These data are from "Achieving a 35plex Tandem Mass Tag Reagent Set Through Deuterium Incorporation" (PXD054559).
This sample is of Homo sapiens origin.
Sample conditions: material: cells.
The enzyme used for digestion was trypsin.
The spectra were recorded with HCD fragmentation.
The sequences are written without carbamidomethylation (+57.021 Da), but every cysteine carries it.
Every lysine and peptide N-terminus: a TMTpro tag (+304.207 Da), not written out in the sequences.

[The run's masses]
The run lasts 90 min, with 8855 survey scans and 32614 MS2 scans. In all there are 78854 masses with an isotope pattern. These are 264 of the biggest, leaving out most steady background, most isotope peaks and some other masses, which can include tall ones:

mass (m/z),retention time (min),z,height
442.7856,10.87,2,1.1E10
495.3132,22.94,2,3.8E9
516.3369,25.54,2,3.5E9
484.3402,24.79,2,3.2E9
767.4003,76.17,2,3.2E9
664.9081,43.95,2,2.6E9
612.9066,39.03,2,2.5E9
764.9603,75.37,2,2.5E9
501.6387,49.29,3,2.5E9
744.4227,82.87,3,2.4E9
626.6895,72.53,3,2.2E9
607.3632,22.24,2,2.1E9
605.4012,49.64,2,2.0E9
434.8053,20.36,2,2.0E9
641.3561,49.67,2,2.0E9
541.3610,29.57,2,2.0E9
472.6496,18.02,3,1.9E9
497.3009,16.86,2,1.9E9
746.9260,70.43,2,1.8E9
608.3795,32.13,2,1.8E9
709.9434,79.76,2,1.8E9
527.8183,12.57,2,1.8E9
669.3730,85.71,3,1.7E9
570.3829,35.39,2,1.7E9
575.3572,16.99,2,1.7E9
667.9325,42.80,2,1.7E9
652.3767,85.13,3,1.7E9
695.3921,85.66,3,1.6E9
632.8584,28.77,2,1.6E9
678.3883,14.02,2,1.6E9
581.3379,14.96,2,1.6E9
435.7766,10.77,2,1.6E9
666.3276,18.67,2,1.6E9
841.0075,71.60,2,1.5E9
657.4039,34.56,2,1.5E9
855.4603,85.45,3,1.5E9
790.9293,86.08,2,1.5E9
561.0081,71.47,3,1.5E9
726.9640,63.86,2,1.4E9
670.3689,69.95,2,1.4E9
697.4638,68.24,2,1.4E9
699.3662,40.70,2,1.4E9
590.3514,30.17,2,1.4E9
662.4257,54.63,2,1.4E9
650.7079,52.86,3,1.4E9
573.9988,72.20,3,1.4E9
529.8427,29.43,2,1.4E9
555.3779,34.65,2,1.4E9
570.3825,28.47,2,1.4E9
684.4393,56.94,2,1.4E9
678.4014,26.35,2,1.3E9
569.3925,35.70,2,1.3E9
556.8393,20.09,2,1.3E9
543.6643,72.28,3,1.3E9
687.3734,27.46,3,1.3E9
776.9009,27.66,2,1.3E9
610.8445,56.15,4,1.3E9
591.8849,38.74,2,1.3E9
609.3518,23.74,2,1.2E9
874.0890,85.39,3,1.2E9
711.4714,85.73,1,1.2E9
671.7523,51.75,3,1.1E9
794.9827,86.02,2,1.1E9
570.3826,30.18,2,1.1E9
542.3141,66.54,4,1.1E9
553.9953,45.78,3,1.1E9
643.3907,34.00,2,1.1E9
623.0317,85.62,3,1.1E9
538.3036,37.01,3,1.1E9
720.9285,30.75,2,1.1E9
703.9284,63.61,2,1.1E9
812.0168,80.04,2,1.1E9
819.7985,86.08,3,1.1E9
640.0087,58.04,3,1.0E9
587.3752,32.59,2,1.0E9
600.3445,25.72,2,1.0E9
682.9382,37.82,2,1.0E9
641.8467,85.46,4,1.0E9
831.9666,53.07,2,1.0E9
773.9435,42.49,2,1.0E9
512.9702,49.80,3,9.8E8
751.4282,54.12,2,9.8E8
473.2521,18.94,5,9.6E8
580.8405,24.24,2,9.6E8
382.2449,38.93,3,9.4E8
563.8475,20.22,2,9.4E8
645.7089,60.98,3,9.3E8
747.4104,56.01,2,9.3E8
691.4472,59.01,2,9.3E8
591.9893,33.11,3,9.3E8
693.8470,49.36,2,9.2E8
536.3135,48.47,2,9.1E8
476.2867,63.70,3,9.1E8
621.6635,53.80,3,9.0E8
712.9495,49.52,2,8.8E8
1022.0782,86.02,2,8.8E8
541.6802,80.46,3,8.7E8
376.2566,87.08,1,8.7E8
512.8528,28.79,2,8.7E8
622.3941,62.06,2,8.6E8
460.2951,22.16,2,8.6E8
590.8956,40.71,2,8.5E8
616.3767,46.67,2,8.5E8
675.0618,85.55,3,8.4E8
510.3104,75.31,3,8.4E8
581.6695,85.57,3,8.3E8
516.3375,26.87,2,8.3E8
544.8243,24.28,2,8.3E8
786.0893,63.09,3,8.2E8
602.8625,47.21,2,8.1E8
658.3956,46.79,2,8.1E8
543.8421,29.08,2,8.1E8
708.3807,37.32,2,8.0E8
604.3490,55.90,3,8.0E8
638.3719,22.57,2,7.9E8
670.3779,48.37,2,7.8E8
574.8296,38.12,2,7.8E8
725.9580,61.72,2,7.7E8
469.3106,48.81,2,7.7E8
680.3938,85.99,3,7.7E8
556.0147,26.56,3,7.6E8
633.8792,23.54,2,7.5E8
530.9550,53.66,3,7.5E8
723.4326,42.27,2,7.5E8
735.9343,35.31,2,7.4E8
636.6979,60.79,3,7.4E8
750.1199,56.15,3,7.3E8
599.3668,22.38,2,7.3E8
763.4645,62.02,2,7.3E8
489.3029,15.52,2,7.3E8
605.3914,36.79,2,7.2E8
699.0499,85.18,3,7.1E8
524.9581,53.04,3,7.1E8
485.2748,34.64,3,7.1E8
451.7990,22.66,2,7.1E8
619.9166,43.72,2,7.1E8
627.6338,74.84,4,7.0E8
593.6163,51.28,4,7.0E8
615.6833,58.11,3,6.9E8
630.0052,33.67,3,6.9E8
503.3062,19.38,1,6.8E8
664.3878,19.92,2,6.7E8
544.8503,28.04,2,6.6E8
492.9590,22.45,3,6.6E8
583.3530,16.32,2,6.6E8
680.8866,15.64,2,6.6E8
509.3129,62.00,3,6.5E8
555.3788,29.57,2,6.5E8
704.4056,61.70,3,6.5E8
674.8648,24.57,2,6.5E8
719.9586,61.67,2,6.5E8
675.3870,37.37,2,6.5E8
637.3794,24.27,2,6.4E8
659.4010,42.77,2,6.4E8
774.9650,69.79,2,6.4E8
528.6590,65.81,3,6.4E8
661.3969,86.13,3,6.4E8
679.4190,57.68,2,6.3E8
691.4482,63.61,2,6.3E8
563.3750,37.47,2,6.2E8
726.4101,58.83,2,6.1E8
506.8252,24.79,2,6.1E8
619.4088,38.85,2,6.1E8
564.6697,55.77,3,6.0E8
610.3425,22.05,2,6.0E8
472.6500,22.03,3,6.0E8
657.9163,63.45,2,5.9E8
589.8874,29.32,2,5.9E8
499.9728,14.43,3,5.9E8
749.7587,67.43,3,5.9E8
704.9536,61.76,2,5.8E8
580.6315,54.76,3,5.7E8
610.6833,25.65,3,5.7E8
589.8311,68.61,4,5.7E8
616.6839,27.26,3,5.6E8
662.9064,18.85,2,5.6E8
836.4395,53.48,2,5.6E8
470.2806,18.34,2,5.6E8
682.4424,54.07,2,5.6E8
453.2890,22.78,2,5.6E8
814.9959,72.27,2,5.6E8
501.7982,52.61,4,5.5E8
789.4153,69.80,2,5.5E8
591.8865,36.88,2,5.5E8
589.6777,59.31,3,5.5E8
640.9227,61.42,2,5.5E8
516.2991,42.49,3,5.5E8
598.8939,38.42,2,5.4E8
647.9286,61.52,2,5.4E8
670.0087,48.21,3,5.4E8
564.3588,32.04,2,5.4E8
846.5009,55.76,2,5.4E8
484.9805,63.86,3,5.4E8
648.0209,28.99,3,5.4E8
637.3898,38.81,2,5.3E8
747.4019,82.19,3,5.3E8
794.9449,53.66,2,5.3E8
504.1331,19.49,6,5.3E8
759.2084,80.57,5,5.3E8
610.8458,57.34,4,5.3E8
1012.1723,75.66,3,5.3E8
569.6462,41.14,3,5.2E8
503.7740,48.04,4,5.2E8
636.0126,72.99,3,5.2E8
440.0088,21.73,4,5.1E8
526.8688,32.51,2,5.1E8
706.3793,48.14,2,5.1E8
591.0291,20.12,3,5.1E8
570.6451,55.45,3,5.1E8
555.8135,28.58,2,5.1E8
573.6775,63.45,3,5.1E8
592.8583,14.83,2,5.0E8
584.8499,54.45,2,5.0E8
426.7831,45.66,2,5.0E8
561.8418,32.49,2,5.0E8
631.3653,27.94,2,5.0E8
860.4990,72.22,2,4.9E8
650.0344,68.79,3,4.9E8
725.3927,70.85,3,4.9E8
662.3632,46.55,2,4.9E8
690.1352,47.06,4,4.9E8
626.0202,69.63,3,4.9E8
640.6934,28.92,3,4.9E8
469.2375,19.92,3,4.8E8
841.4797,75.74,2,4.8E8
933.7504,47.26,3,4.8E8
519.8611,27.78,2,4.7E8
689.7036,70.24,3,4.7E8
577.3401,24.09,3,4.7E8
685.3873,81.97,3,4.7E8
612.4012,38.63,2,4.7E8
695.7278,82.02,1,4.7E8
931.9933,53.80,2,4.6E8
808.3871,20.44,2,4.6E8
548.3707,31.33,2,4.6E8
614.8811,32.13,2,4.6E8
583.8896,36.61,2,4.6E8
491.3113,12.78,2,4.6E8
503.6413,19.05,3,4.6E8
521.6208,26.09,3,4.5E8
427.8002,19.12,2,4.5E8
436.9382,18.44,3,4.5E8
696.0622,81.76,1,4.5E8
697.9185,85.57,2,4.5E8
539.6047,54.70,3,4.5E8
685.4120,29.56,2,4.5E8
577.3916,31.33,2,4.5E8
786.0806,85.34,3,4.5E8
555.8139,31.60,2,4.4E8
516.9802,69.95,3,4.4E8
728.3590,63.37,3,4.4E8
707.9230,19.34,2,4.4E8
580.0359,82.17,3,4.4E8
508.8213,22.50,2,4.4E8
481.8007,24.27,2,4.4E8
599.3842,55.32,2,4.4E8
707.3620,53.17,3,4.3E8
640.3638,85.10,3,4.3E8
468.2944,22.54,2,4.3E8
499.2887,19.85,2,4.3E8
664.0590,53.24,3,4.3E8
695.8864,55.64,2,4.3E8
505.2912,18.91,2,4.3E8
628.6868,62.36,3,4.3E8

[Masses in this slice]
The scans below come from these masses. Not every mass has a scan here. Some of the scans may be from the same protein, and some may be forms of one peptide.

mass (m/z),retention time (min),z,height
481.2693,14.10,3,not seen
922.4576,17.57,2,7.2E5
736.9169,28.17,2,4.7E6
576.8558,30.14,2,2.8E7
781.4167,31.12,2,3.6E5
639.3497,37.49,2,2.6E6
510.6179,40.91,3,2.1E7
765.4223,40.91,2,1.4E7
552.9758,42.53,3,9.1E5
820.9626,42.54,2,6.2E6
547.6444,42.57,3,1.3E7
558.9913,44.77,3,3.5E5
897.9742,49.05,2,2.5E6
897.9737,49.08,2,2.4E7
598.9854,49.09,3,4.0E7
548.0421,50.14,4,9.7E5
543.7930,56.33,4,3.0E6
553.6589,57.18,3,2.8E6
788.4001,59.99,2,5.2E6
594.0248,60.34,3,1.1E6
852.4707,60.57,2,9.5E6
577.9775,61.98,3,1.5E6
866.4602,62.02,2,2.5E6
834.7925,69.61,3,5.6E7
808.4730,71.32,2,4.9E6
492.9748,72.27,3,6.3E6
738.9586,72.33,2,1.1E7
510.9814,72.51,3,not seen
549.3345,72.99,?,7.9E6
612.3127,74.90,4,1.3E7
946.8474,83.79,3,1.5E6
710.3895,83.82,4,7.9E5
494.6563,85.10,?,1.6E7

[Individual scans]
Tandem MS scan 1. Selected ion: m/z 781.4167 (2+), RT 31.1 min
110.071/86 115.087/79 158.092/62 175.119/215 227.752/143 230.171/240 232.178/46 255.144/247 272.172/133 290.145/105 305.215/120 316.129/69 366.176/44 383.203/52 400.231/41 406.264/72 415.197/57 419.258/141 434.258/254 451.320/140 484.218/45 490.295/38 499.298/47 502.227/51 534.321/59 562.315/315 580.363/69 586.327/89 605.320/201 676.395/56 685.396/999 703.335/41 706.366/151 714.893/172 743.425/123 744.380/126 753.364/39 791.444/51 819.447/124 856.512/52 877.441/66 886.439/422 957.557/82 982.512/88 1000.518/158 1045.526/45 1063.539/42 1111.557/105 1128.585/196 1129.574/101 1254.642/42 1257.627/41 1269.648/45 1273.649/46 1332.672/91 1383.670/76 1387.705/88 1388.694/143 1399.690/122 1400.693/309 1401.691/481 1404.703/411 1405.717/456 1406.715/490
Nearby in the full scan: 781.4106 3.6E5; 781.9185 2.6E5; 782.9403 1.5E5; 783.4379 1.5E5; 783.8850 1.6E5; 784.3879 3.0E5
Peptide candidates:
1) EQPW[Dioxidation]VSVQPR | high, 90%
From: Cytoplasmic dynein 1 heavy chain 1 (DYNC1H1, Q14204)
Ion assignments:
  175.119 y1
  272.172 y2
  400.231 y3
  499.298 y4
  586.327 y5
  685.396 y6
  1000.518 y8
  1128.585 y9
  434.258 b1
  562.315 b2
  877.441 b4
  1063.539 b6
  1387.705 b9
  158.092 y1-17
  255.144 y2-17
  383.203 y3-17
  886.439 y7-17
  982.512 y8-18
  1111.557 y9-17
  1045.526 b6-18
  1273.649 b8-17
  406.264 a1
  534.321 a2
  316.129 internal PW[Dioxidation]
  415.197 internal PW[Dioxidation]V
  502.227 internal PW[Dioxidation]VS
  305.215 whole tag

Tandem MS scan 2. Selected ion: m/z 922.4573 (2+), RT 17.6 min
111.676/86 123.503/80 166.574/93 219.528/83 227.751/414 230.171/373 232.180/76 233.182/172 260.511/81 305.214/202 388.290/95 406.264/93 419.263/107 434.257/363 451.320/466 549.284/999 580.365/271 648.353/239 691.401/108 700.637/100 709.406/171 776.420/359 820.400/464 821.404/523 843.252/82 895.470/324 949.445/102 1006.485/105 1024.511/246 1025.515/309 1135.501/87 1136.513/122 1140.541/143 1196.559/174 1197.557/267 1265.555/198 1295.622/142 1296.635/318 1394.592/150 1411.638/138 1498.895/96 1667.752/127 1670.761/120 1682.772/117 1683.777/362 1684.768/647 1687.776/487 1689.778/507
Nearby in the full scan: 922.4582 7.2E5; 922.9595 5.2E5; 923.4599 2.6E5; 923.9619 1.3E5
Peptide candidates:
1) EDVGDEGEEEK | very high, 99%
From: Cytoplasmic dynein 1 heavy chain 1 (DYNC1H1, Q14204)
Ion assignments:
  451.320 y1
  580.365 y2
  709.406 y3
  895.470 y5
  1024.511 y6
  1196.559 y8
  1295.622 y9
  434.257 b1
  549.284 b2
  648.353 b3
  820.400 b5
  949.445 b6
  1135.501 b8
  691.401 y3-18
  406.264 a1
  305.214 whole tag
  1025.515 y6 iso1
  1136.513 b8 iso1

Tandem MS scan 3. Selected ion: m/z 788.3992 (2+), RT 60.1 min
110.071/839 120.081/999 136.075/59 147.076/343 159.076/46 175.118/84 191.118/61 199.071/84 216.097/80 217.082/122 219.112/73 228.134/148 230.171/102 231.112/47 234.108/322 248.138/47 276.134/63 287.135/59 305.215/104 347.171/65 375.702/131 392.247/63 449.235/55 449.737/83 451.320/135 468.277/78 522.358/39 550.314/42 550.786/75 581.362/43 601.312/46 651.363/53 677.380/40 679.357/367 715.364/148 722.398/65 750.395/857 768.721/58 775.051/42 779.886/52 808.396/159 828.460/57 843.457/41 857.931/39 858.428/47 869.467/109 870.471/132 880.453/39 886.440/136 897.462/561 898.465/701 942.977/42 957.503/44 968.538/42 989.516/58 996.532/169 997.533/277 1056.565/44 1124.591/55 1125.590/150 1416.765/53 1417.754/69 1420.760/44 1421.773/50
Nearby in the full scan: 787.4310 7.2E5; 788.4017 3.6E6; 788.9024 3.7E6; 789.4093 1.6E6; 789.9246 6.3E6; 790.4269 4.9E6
Peptide candidates:
1) STGEAFVQFASQ | very high, 99%
From: Heterogeneous nuclear ribonucleoprotein H (HNRNPH1, P31943) (or a close relative)
Ion assignments:
  147.076 y1
  234.108 y2
  392.247 b1
  550.314 b3
  679.357 b4
  750.395 b5
  897.462 b6
  996.532 b7
  1124.591 b8
  216.097 y2-18
  217.082 y2-17
  287.135 y3-18
  808.396 y7-18
  651.363 a4
  722.398 a5
  869.467 a6
  968.538 a7
  779.886 precursor-17^2
  159.076 internal TG
  191.118 internal AF-28
  219.112 internal AF
  228.134 internal VQ
  248.138 internal QF-28
  276.134 internal QF
  347.171 internal QFA
  120.081 imm F
  305.215 whole tag

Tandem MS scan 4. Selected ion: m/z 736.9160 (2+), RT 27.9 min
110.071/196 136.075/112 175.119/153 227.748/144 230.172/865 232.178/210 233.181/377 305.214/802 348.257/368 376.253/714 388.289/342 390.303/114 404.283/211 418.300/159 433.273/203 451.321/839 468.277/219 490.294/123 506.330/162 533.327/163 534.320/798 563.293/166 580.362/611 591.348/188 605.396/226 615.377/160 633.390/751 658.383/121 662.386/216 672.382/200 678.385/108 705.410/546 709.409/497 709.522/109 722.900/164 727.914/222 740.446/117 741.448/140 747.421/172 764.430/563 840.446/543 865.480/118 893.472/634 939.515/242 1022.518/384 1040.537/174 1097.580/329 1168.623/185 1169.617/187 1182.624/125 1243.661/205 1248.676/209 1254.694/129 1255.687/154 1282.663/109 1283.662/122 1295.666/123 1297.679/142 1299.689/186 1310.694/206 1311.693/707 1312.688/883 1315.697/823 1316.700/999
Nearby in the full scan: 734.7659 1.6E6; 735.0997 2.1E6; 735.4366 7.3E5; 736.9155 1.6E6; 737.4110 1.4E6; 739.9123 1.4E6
Peptide candidates:
1) AGTVMEEK | very high, 99%
From: Biorientation of chromosomes in cell division protein 1-like 1 (BOD1L1, Q8NFC6)
Ion assignments:
  451.321 y1
  580.362 y2
  709.409 y3
  840.446 y4
  939.515 y5
  1097.580 y7
  376.253 b1
  433.273 b2
  534.320 b3
  633.390 b4
  764.430 b5
  893.472 b6
  1022.518 b7
  615.377 b4-18
  348.257 a1
  506.330 a3
  605.396 a4
  865.480 a6
  727.914 precursor-18^2
  305.214 whole tag

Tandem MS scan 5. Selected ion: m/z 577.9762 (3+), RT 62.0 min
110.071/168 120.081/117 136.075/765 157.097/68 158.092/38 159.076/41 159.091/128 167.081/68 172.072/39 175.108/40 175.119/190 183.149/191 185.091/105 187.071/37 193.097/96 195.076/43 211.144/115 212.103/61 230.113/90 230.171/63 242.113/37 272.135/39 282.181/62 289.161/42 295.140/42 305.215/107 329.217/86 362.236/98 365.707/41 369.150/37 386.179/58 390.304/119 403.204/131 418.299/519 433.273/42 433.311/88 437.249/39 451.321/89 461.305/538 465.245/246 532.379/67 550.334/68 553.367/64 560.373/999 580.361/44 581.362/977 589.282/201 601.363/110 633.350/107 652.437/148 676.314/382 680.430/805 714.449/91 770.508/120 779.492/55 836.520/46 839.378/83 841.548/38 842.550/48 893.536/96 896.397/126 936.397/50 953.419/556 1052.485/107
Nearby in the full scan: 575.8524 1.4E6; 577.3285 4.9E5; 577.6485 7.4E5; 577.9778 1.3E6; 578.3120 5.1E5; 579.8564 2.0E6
Peptide candidates:
1) IYVVGGYSWNNR | very high, 99%
From: Kelch-like protein 9 (KLHL9, Q9P2J3) (or a close relative)
Ion assignments:
  175.119 y1
  289.161 y2
  403.204 y3
  589.282 y4
  676.314 y5
  839.378 y6
  896.397 y7
  953.419 y8
  1052.485 y9
  418.299 b1
  581.362 b2
  680.430 b3
  779.492 b4
  836.520 b5
  893.536 b6
  158.092 y1-17
  272.135 y2-17
  386.179 y3-17
  936.397 y8-17
  390.304 a1
  553.367 a2
  652.437 a3
  157.097 internal VG
  136.075 imm Y
  159.091 imm W
  305.215 whole tag

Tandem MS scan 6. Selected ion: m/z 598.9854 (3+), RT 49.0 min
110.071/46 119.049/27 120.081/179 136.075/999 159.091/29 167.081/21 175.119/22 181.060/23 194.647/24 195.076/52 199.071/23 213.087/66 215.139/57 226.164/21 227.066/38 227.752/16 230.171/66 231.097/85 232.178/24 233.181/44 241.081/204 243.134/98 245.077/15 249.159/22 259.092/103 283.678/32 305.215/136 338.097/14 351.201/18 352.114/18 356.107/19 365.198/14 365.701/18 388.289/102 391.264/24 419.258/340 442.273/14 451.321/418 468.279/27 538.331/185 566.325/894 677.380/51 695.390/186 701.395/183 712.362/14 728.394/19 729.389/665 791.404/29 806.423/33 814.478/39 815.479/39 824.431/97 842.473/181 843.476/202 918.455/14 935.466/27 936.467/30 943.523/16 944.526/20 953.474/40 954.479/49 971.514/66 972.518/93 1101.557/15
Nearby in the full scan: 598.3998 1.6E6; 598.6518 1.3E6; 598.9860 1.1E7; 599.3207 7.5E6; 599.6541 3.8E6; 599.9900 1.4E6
Peptide candidates:
1) NFYLEEEDK | very high, 99%
From: Deoxynucleotidyltransferase terminal-interacting protein 2 (DNTTIP2, Q5QJE6)
Ion assignments:
  451.321 y1
  226.164 y1^2
  283.678 y2^2
  695.390 y3
  824.431 y4
  953.474 y5
  419.258 b1
  566.325 b2
  729.389 b3
  842.473 b4
  971.514 b5
  677.380 y3-18
  806.423 y4-18
  935.466 y5-18
  712.362 b3-17
  391.264 a1
  538.331 a2
  701.395 a3
  814.478 a4
  943.523 a5
  215.139 internal LE-28
  227.066 internal ED-18
  231.097 internal EE-28
  241.081 internal EE-18
  243.134 internal LE
  245.077 internal ED
  259.092 internal EE
  120.081 imm F
  136.075 imm Y
  305.215 whole tag
  815.479 a4 iso1
  936.467 y5-18 iso1

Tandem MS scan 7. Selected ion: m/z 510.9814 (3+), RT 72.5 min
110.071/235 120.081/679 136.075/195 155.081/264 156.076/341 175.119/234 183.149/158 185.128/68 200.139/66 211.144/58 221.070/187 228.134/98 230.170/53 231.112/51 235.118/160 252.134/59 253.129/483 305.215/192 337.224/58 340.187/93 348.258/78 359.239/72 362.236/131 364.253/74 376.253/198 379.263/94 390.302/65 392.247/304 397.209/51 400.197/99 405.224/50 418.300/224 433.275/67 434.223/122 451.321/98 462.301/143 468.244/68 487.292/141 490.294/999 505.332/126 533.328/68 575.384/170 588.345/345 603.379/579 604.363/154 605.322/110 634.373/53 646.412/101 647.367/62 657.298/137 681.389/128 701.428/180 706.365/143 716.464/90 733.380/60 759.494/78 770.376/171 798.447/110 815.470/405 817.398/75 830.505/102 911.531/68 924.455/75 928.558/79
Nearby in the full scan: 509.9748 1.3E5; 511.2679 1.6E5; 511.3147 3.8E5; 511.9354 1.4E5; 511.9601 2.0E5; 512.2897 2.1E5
Peptide candidates:
1) GQILNLTQALR | very high, 99%
From: Phosphatidylinositol 4-kinase type 2-beta (PI4K2B, Q8TCG2)
Ion assignments:
  175.119 y1
  359.239 y3
  487.292 y4
  588.345 y5
  701.428 y6
  815.470 y7
  928.558 y8
  362.236 b1
  490.294 b2
  603.379 b3
  716.464 b4
  830.505 b5
  798.447 y7-17
  911.531 y8-17
  462.301 a2
  575.384 a3
  305.215 whole tag

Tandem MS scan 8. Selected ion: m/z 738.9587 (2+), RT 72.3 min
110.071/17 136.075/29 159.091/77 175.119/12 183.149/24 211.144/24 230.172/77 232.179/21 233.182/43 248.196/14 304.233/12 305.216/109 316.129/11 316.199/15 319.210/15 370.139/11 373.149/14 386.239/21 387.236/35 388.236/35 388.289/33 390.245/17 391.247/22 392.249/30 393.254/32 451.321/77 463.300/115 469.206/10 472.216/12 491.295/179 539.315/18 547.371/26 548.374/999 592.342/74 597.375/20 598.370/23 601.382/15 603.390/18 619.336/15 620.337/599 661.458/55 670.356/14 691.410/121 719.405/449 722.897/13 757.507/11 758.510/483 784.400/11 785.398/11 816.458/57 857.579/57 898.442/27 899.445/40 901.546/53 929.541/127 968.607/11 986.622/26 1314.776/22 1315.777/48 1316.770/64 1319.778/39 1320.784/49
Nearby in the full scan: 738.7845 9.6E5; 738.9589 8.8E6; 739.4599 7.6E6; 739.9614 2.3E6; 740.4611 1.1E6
Peptide candidates:
1) WEVPLPK | very high, 99%
From: Ribosome biogenesis protein NSA2 homolog (NSA2, O95478)
Ion assignments:
  451.321 y1
  548.374 y2
  661.458 y3
  758.510 y4
  857.579 y5
  986.622 y6
  491.295 b1
  620.337 b2
  719.405 b3
  816.458 b4
  929.541 b5
  968.607 y6-18
  463.300 a1
  592.342 a2
  691.410 a3
  901.546 a5
  183.149 internal PL-28
  211.144 internal PL
  159.091 imm W
  305.216 whole tag

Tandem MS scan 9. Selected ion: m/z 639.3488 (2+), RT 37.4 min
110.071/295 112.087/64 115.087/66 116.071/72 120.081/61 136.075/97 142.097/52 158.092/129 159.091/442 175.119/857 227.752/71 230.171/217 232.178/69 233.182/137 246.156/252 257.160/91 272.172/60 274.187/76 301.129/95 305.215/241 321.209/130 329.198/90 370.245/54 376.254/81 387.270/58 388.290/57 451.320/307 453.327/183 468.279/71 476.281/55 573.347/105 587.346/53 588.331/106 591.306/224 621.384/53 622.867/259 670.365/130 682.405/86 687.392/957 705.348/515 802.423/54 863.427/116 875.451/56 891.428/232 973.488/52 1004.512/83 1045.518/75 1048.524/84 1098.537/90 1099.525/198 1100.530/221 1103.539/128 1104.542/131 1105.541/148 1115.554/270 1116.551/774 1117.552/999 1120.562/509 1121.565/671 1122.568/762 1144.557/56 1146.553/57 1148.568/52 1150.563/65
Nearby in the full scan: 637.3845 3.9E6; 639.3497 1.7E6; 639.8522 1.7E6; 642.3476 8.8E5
Peptide candidates:
1) GNDNWLVR | very high, 99%
From: Phosphatidylinositol 4-kinase type 2-beta (PI4K2B, Q8TCG2)
Ion assignments:
  175.119 y1
  274.187 y2
  387.270 y3
  573.347 y4
  687.392 y5
  802.423 y6
  476.281 b2
  591.306 b3
  705.348 b4
  891.428 b5
  1004.512 b6
  158.092 y1-17
  257.160 y2-17
  370.245 y3-17
  670.365 y5-17
  863.427 a5
  112.087 imm R-17
  159.091 imm W
  305.215 whole tag

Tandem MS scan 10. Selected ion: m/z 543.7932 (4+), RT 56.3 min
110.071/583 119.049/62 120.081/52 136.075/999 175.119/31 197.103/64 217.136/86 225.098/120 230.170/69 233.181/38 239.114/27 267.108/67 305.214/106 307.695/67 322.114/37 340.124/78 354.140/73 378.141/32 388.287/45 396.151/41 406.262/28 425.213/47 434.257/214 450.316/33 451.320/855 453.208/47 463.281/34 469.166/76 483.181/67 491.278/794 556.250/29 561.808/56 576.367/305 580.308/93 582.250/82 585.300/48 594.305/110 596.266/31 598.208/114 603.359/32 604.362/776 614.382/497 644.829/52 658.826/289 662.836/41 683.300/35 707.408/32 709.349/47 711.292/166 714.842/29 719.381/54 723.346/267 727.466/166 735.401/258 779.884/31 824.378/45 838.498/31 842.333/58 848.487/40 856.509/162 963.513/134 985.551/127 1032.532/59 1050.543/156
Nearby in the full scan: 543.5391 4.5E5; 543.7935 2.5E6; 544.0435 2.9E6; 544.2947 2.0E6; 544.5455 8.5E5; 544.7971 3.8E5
Peptide candidates:
1) EGLMLDSHEELYK | very high, 99%
From: Cytoplasmic dynein 1 heavy chain 1 (DYNC1H1, Q14204)
Ion assignments:
  451.320 y1
  614.382 y2
  307.695 y2^2
  727.466 y3
  856.509 y4
  985.551 y5
  561.808 y6^2
  662.836 y8^2
  719.381 y9^2
  580.308 y12^3
  434.257 b1
  491.278 b2
  604.362 b3
  735.401 b4
  848.487 b5
  963.513 b6
  1050.543 b7
  594.305 b8^2
  658.826 b9^2
  723.346 b10^2
  779.884 b11^2
  838.498 y4-18
  1032.532 b7-18
  585.300 b8-18^2
  406.262 a1
  463.281 a2
  576.367 a3
  707.408 a4
  197.103 internal SH-28
  225.098 internal SH
  239.114 internal HE-28
  267.108 internal HE
  322.114 internal DSH-18
  340.124 internal DSH
  354.140 internal SHE
  378.141 internal HEE-18
  396.151 internal HEE
  453.208 internal LDSH
  469.166 internal DSHE
  483.181 internal SHEE
  110.071 imm H
  136.075 imm Y
  305.214 whole tag

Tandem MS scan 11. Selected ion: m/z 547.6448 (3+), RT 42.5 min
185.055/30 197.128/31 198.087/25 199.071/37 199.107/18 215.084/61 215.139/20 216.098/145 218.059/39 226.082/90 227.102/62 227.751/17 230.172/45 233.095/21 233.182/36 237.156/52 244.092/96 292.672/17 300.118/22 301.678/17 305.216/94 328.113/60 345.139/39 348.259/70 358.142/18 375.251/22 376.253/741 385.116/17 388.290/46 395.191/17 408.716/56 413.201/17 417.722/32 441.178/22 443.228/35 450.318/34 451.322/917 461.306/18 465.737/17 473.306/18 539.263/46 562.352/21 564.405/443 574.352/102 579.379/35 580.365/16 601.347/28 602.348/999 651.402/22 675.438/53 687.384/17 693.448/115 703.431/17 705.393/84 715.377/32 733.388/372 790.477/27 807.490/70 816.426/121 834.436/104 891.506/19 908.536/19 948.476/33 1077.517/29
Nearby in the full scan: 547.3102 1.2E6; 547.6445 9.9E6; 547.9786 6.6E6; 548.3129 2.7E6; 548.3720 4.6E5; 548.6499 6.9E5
Peptide candidates:
1) APEMTNELK | very high, 99%
From: Deoxynucleotidyltransferase terminal-interacting protein 2 (DNTTIP2, Q5QJE6)
Ion assignments:
  451.322 y1
  564.405 y2
  693.448 y3
  807.490 y4
  908.536 y5
  376.253 b1
  473.306 b2
  602.348 b3
  733.388 b4
  834.436 b5
  948.476 b6
  1077.517 b7
  675.438 y3-18
  891.506 y5-17
  715.377 b4-18
  816.426 b5-18
  348.259 a1
  574.352 a3
  705.393 a4
  198.087 internal TN-18
  199.107 internal PE-28
  215.084 internal MT-18
  216.098 internal TN
  226.082 internal NE-18
  227.102 internal PE
  233.095 internal MT
  244.092 internal NE
  345.139 internal TNE
  358.142 internal PEM
  305.216 whole tag

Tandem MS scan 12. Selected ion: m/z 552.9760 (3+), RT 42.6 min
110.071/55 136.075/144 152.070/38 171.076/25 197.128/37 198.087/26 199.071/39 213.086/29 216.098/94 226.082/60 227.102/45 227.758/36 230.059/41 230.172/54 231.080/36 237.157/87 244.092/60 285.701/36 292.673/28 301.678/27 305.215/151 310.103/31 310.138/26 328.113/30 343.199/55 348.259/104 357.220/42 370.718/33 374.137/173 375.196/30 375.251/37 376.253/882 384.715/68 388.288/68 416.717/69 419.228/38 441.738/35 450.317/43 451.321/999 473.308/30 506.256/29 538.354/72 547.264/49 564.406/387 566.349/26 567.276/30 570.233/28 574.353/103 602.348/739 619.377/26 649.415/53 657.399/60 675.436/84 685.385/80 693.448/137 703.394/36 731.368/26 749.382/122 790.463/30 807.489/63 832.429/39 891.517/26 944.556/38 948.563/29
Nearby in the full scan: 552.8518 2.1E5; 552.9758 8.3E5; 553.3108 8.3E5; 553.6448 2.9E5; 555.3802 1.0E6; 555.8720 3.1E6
Relative to scan 11, the neutral mass is about 15.99 Da heavier. Shared peaks include scan 11's b1, b2, b3, y1, y2, y3 and y4. Moved by the same mass: scan 11's b4 to 749.382.
Peptide candidates:
1) APEM[Oxidation]TNELK | very high, 99%
From: Deoxynucleotidyltransferase terminal-interacting protein 2 (DNTTIP2, Q5QJE6)
Ion assignments:
  451.321 y1
  564.406 y2
  693.448 y3
  807.489 y4
  376.253 b1
  473.308 b2
  602.348 b3
  749.382 b4
  675.436 y3-18
  790.463 y4-17
  891.517 y5-17
  685.385 b4-64
  731.368 b4-18
  832.429 b5-18
  348.259 a1
  574.353 a3
  198.087 internal TN-18
  216.098 internal TN
  226.082 internal NE-18
  227.102 internal PE
  244.092 internal NE
  374.137 internal PEM[Oxidation]
  305.215 whole tag

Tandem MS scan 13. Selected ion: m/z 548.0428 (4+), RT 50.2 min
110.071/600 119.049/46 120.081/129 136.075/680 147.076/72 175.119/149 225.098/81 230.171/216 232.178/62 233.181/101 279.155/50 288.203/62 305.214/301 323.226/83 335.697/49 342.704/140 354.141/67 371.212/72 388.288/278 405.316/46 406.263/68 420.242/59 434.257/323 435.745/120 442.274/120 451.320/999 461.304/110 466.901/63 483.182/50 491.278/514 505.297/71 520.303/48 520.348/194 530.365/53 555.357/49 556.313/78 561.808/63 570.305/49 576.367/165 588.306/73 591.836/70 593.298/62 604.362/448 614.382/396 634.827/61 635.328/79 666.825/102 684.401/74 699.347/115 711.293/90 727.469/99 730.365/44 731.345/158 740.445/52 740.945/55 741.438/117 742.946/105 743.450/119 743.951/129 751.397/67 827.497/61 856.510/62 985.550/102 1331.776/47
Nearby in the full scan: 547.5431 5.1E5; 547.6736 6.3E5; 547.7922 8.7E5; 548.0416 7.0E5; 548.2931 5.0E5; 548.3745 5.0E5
Peptide candidates:
1) EGLM[Oxidation]LDSHEELYK selected as M+1 | very high, 99%
From: Cytoplasmic dynein 1 heavy chain 1 (DYNC1H1, Q14204)
Ion assignments:
  451.320 y1
  614.382 y2
  727.469 y3
  856.510 y4
  985.550 y5
  561.808 y6^2
  434.257 b1
  491.278 b2
  604.362 b3
  751.397 b4
  666.825 b9^2
  731.345 b10^2
  420.242 y4-17^2
  593.298 b8-18^2
  406.263 a1
  576.367 a3
  225.098 internal SH
  354.141 internal SHE
  483.182 internal SHEE
  110.071 imm H
  136.075 imm Y
  305.214 whole tag

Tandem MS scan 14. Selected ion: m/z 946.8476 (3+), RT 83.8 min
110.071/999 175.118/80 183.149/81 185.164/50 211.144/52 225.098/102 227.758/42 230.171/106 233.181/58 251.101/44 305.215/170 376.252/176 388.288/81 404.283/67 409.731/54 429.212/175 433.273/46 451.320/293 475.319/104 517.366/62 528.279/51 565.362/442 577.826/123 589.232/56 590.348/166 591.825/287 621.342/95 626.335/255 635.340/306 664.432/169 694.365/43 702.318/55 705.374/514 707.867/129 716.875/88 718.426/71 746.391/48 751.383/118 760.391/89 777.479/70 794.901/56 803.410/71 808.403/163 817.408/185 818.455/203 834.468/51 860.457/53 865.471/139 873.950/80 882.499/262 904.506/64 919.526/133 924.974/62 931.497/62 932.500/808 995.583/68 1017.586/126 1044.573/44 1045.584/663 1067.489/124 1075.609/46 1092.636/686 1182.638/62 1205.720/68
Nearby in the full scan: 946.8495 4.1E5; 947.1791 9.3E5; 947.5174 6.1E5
Peptide candidates:
1) AVDDLNLHSYSNLPIW[Dioxidation]VNK | high, 90%
From: Cytoplasmic dynein 1 heavy chain 1 (DYNC1H1, Q14204)
Ion assignments:
  451.320 y1
  565.362 y2
  664.432 y3
  882.499 y4
  995.583 y5
  1092.636 y6
  1205.720 y7
  376.252 b1
  475.319 b2
  590.348 b3
  705.374 b4
  818.455 b5
  932.500 b6
  1045.584 b7
  1182.638 b8
  591.825 b8^2
  635.340 b9^2
  716.875 b10^2
  760.391 b11^2
  817.408 b12^2
  873.950 b13^2
  865.471 y4-17
  1075.609 y6-17
  626.335 b9-18^2
  707.867 b10-18^2
  751.383 b11-18^2
  808.403 b12-18^2
  904.506 a6
  1017.586 a7
  183.149 internal LP-28
  211.144 internal LP
  225.098 internal HS
  251.101 internal SY
  429.212 internal PIW[Dioxidation]
  528.279 internal PIW[Dioxidation]V
  110.071 imm H
  305.215 whole tag

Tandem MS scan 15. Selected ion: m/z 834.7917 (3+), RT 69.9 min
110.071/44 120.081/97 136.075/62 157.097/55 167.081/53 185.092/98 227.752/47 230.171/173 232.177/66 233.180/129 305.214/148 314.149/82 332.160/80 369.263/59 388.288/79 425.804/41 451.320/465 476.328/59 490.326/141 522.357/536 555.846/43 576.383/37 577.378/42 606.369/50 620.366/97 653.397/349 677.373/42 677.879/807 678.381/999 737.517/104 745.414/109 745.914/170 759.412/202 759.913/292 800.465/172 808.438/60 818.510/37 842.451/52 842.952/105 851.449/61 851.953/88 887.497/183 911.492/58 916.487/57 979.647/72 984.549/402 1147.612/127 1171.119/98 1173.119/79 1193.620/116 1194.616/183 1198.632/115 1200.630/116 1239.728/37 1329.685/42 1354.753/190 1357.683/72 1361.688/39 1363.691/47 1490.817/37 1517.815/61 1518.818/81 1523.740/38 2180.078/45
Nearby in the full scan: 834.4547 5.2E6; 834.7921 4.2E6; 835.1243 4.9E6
Peptide candidates:
1) KLEMEDYPSFMAK selected as M+1 | very high, 99%
From: Protein AATF (AATF, Q9NY61)
Ion assignments:
  451.320 y1
  522.357 y2
  653.397 y3
  800.465 y4
  887.497 y5
  984.549 y6
  1147.612 y7
  737.517 b1
  369.263 b1^2
  425.804 b2^2
  979.647 b3
  490.326 b3^2
  555.846 b4^2
  1239.728 b5
  620.366 b5^2
  1354.753 b6
  677.879 b6^2
  1517.815 b7
  759.412 b7^2
  851.449 b9^2
  842.451 b9-18^2
  157.097 internal PS-28
  167.081 internal PS-18
  185.092 internal PS
  314.149 internal PSF-18
  332.160 internal PSF
  120.081 imm F
  136.075 imm Y
  305.214 whole tag
  678.381 b6^2 iso1
  759.913 b7^2 iso1
  842.952 b9-18^2 iso1
  851.953 b9^2 iso1
  1518.818 b7 iso1

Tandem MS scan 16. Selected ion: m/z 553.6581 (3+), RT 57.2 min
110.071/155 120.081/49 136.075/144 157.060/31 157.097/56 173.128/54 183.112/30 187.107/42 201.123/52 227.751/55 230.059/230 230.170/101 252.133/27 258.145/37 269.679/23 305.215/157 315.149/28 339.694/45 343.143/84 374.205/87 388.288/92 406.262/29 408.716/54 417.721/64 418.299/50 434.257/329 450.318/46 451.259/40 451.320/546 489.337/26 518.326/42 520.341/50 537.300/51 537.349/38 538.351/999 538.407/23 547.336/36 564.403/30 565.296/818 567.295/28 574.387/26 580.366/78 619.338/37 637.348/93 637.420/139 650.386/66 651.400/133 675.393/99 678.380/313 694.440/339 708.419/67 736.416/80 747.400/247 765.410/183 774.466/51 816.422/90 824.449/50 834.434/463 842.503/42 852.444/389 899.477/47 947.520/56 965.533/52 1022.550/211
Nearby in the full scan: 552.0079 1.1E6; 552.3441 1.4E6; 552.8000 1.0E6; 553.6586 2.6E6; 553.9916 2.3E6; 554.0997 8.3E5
Peptide candidates:
1) EMISSLGVSK | very high, 99%
From: DNA repair protein RAD50 (RAD50, Q92878)
Ion assignments:
  451.320 y1
  538.351 y2
  269.679 y2^2
  637.420 y3
  694.440 y4
  434.257 b1
  565.296 b2
  678.380 b3
  765.410 b4
  852.444 b5
  965.533 b6
  1022.550 b7
  520.341 y2-18
  747.400 b4-18
  834.434 b5-18
  947.520 b6-18
  406.262 a1
  537.300 a2
  650.386 a3
  824.449 a5
  157.097 internal GV
  173.128 internal IS-28
  183.112 internal IS-18
  187.107 internal VS
  201.123 internal IS
  258.145 internal SLG
  305.215 whole tag

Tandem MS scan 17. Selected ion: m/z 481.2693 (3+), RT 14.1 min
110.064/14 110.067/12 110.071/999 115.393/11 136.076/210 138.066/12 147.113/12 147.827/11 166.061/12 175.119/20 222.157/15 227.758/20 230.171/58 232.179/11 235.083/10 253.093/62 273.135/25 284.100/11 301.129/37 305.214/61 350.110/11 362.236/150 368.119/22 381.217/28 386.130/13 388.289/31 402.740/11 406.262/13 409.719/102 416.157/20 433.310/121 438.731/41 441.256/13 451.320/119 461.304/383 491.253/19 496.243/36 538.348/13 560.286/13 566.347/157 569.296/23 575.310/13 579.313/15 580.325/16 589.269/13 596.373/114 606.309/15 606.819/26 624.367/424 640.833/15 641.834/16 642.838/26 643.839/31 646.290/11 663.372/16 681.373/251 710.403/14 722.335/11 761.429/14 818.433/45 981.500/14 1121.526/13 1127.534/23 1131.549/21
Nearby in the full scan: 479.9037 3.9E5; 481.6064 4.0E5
Peptide candidates:
1) GVYHDDK | very high, 99%
From: Glucoside xylosyltransferase 1 (GXYLT1, Q4G148) (or a close relative)
Ion assignments:
  451.320 y1
  566.347 y2
  681.373 y3
  818.433 y4
  409.719 y4^2
  981.500 y5
  491.253 y5^2
  362.236 b1
  461.304 b2
  624.367 b3
  761.429 b4
  381.217 b4^2
  438.731 b5^2
  496.243 b6^2
  433.310 a2
  596.373 a3
  253.093 internal HD
  273.135 internal YH-28
  301.129 internal YH
  368.119 internal HDD
  416.157 internal YHD
  110.071 imm H
  136.076 imm Y
  305.214 whole tag

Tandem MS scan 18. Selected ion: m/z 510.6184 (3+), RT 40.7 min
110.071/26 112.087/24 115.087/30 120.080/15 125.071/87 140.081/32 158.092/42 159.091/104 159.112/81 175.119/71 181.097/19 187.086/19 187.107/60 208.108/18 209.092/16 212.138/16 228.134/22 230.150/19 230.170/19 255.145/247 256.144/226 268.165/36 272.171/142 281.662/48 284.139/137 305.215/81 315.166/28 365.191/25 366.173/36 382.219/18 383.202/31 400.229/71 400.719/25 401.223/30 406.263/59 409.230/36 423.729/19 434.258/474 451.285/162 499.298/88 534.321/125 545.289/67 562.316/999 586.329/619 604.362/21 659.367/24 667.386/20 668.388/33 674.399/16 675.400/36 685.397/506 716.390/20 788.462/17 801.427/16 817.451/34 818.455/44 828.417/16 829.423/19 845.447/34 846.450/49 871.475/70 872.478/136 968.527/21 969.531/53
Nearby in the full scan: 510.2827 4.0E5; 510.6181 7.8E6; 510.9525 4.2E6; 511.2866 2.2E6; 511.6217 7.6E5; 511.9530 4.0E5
Against scan 1, this peptide measures about 31.99 Da lighter. Recurring here: that scan's b1, b2, y1, y2, y3, y4, y5 and y6. Moved by the same mass: scan 1's b4 to 845.447, y8 to 968.527.
Peptide candidates:
1) EQPWVSVQPR | very high, 99%
From: Cytoplasmic dynein 1 heavy chain 1 (DYNC1H1, Q14204)
Ion assignments:
  175.119 y1
  272.171 y2
  400.229 y3
  499.298 y4
  586.329 y5
  685.397 y6
  871.475 y7
  968.527 y8
  434.258 b1
  562.316 b2
  659.367 b3
  845.447 b4
  158.092 y1-17
  255.145 y2-17
  382.219 y3-18
  383.202 y3-17
  667.386 y6-18
  545.289 b2-17
  828.417 b4-17
  406.263 a1
  534.321 a2
  817.451 a4
  159.112 internal VS-28
  187.107 internal VS
  228.134 internal VQ
  256.144 internal PW-28
  284.139 internal PW
  315.166 internal SVQ
  112.087 imm R-17
  159.091 imm W
  305.215 whole tag

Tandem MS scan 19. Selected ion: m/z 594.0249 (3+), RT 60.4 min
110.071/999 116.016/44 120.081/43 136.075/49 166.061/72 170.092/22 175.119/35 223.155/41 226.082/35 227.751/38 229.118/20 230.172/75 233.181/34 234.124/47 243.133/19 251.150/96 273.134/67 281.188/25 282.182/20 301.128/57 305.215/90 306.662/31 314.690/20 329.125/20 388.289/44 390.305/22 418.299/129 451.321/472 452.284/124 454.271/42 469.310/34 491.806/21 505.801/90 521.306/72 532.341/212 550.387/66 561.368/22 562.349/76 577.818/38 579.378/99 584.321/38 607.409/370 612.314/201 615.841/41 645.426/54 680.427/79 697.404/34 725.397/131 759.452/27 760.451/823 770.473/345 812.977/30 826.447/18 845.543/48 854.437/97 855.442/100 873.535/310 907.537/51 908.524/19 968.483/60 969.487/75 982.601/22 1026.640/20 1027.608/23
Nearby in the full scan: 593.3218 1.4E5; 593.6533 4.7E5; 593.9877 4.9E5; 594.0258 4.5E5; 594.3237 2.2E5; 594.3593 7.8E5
Peptide candidates:
1) INIDIHYGVK | very high, 99%
From: Cytoplasmic dynein 1 heavy chain 1 (DYNC1H1, Q14204)
Ion assignments:
  451.321 y1
  550.387 y2
  607.409 y3
  770.473 y4
  907.537 y5
  454.271 y5^2
  418.299 b1
  532.341 b2
  645.426 b3
  760.451 b4
  873.535 b5
  505.801 b6^2
  615.841 b8^2
  390.305 a1
  845.543 a5
  223.155 internal IH-28
  229.118 internal ID
  251.150 internal IH
  273.134 internal HY-28
  301.128 internal HY
  110.071 imm H
  136.075 imm Y
  305.215 whole tag

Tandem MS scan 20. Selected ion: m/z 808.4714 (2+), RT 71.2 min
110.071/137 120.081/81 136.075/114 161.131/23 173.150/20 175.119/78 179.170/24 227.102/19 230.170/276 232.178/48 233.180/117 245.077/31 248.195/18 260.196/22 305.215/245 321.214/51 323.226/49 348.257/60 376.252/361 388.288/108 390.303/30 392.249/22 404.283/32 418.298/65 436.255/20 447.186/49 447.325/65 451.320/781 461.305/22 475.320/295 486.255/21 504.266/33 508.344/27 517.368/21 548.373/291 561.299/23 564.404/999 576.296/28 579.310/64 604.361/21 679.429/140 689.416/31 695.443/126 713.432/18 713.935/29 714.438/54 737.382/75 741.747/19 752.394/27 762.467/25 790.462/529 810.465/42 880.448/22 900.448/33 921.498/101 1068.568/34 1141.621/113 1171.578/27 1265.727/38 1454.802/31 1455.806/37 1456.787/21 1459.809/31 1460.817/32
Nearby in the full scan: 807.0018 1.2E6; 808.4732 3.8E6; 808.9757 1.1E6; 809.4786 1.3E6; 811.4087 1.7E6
Peptide candidates:
1) AVPSFDFPK | very high, 99%
From: Serine/threonine-protein kinase ULK1 (ULK1, O75385)
Ion assignments:
  451.320 y1
  548.373 y2
  695.443 y3
  810.465 y4
  1141.621 y7
  376.252 b1
  475.320 b2
  921.498 b6
  1068.568 b7
  348.257 a1
  447.325 a2
  447.186 internal PSFD
  120.081 imm F
  305.215 whole tag

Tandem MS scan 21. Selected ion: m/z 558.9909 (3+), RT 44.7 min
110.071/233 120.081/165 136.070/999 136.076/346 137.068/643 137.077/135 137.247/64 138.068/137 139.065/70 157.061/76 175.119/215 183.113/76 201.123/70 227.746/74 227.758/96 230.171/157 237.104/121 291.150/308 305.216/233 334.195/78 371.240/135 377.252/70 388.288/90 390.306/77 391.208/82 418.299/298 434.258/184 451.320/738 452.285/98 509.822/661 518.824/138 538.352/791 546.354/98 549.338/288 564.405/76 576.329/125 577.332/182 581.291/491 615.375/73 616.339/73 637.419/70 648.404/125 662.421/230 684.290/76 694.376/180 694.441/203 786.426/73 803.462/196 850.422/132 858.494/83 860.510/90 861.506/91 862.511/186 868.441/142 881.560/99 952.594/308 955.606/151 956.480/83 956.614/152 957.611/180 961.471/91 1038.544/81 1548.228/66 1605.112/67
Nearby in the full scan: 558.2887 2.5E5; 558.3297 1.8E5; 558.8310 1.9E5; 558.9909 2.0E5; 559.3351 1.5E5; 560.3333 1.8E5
Relative to scan 16, this peptide measures about 16.00 Da heavier. Recurring here: that scan's b1, y1, y2, y3 and y4. Moved by the same mass: that scan's b2 to 581.291, b3 to 694.376, b5 to 868.441, b7 to 1038.544.
Peptide candidates:
1) EM[Oxidation]ISSLGVSK | very high, 99%
From: DNA repair protein RAD50 (RAD50, Q92878)
Ion assignments:
  451.320 y1
  538.352 y2
  637.419 y3
  694.441 y4
  434.258 b1
  581.291 b2
  694.376 b3
  868.441 b5
  1038.544 b7
  850.422 b5-18
  305.216 whole tag

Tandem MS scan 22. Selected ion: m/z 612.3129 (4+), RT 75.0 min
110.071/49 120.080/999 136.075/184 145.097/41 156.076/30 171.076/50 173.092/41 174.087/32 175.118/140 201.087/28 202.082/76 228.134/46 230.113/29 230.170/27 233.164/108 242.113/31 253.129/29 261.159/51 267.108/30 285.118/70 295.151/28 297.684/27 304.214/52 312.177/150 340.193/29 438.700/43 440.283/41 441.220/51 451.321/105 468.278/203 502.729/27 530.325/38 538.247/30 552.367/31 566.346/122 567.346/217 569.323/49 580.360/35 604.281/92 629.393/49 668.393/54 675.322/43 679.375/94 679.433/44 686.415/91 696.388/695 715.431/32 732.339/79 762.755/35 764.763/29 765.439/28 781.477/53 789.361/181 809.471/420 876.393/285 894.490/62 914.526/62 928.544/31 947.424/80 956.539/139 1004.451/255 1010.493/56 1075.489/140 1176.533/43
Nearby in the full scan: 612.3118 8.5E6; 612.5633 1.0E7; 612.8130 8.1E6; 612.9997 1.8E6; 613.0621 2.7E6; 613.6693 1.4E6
Peptide candidates:
1) YVELFLNSTAGASGGAYEHR | very high, 99%
From: Heterogeneous nuclear ribonucleoprotein H (HNRNPH1, P31943)
Ion assignments:
  175.118 y1
  312.177 y2
  441.220 y3
  604.281 y4
  675.322 y5
  732.339 y6
  789.361 y7
  876.393 y8
  438.700 y8^2
  947.424 y9
  1004.451 y10
  502.729 y10^2
  1075.489 y11
  538.247 y11^2
  1176.533 y12
  468.278 b1
  567.346 b2
  696.388 b3
  809.471 b4
  956.539 b5
  295.151 y2-17
  440.283 a1
  668.393 a3
  781.477 a4
  928.544 a5
  145.097 internal TA-28
  173.092 internal TA
  174.087 internal NS-28
  202.082 internal NS
  228.134 internal LN
  230.113 internal TAG
  233.164 internal LF-28
  261.159 internal LF
  267.108 internal EH
  110.071 imm H
  120.080 imm F
  136.075 imm Y

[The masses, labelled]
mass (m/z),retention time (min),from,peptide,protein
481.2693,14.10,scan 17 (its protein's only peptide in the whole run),GVYHDDK,GXYLT1 (or a close relative) (rests on one peptide)
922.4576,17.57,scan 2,EDVGDEGEEEK,DYNC1H1
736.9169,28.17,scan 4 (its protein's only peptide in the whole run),AGTVMEEK,BOD1L1 (rests on one peptide)
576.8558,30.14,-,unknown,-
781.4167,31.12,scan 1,EQPW[Dioxidation]VSVQPR,DYNC1H1
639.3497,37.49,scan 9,GNDNWLVR,PI4K2B
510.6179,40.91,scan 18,EQPWVSVQPR,DYNC1H1
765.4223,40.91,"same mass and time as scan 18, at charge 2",EQPWVSVQPR,DYNC1H1
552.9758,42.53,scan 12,APEM[Oxidation]TNELK,DNTTIP2
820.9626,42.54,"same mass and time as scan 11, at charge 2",APEMTNELK,DNTTIP2
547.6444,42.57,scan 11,APEMTNELK,DNTTIP2
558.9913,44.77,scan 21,EM[Oxidation]ISSLGVSK,RAD50
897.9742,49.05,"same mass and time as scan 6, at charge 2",NFYLEEEDK,DNTTIP2
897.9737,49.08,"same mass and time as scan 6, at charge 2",NFYLEEEDK,DNTTIP2
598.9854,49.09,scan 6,NFYLEEEDK,DNTTIP2
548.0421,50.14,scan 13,EGLM[Oxidation]LDSHEELYK selected as M+1,DYNC1H1
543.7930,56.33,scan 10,EGLMLDSHEELYK,DYNC1H1
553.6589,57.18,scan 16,EMISSLGVSK,RAD50
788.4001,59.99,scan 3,STGEAFVQFASQ,HNRNPH1 (or a close relative)
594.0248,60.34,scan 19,INIDIHYGVK,DYNC1H1
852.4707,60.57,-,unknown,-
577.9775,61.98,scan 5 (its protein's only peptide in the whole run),IYVVGGYSWNNR,KLHL9 (or a close relative) (rests on one peptide)
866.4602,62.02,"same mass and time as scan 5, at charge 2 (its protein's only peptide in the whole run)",IYVVGGYSWNNR,KLHL9 (or a close relative) (rests on one peptide)
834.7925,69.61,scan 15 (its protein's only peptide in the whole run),KLEMEDYPSFMAK selected as M+1,AATF (rests on one peptide)
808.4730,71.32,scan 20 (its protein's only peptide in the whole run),AVPSFDFPK,ULK1 (rests on one peptide)
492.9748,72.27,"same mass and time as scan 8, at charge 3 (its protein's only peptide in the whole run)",WEVPLPK,NSA2 (rests on one peptide)
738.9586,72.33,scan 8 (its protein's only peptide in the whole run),WEVPLPK,NSA2 (rests on one peptide)
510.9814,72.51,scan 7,GQILNLTQALR,PI4K2B
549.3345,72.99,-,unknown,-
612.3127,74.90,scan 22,YVELFLNSTAGASGGAYEHR,HNRNPH1
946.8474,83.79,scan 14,AVDDLNLHSYSNLPIW[Dioxidation]VNK,DYNC1H1
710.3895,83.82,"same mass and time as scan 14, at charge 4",AVDDLNLHSYSNLPIW[Dioxidation]VNK,DYNC1H1
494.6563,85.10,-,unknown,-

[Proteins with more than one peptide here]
- Scans 1, 2, 10, 13, 14, 18 and 19: 5 peptides of Cytoplasmic dynein 1 heavy chain 1 (DYNC1H1, Q14204). These scans cover residues 86-96, 103-112, 884-902, 1348-1357 and 3040-3052 of its 4646 residues.
- Scans 3 and 22: 2 peptides of Heterogeneous nuclear ribonucleoprotein H (HNRNPH1, P31943). These scans cover residues 151-162 and 356-375 of its 449 residues. 1 of the peptides could also come from a close relative.
- Scans 6, 11 and 12: 2 peptides of Deoxynucleotidyltransferase terminal-interacting protein 2 (DNTTIP2, Q5QJE6). These scans cover residues 502-510 and 650-658 of its 756 residues.
- Scans 7 and 9: 2 peptides of Phosphatidylinositol 4-kinase type 2-beta (PI4K2B, Q8TCG2). These scans cover residues 306-313 and 423-433 of its 481 residues.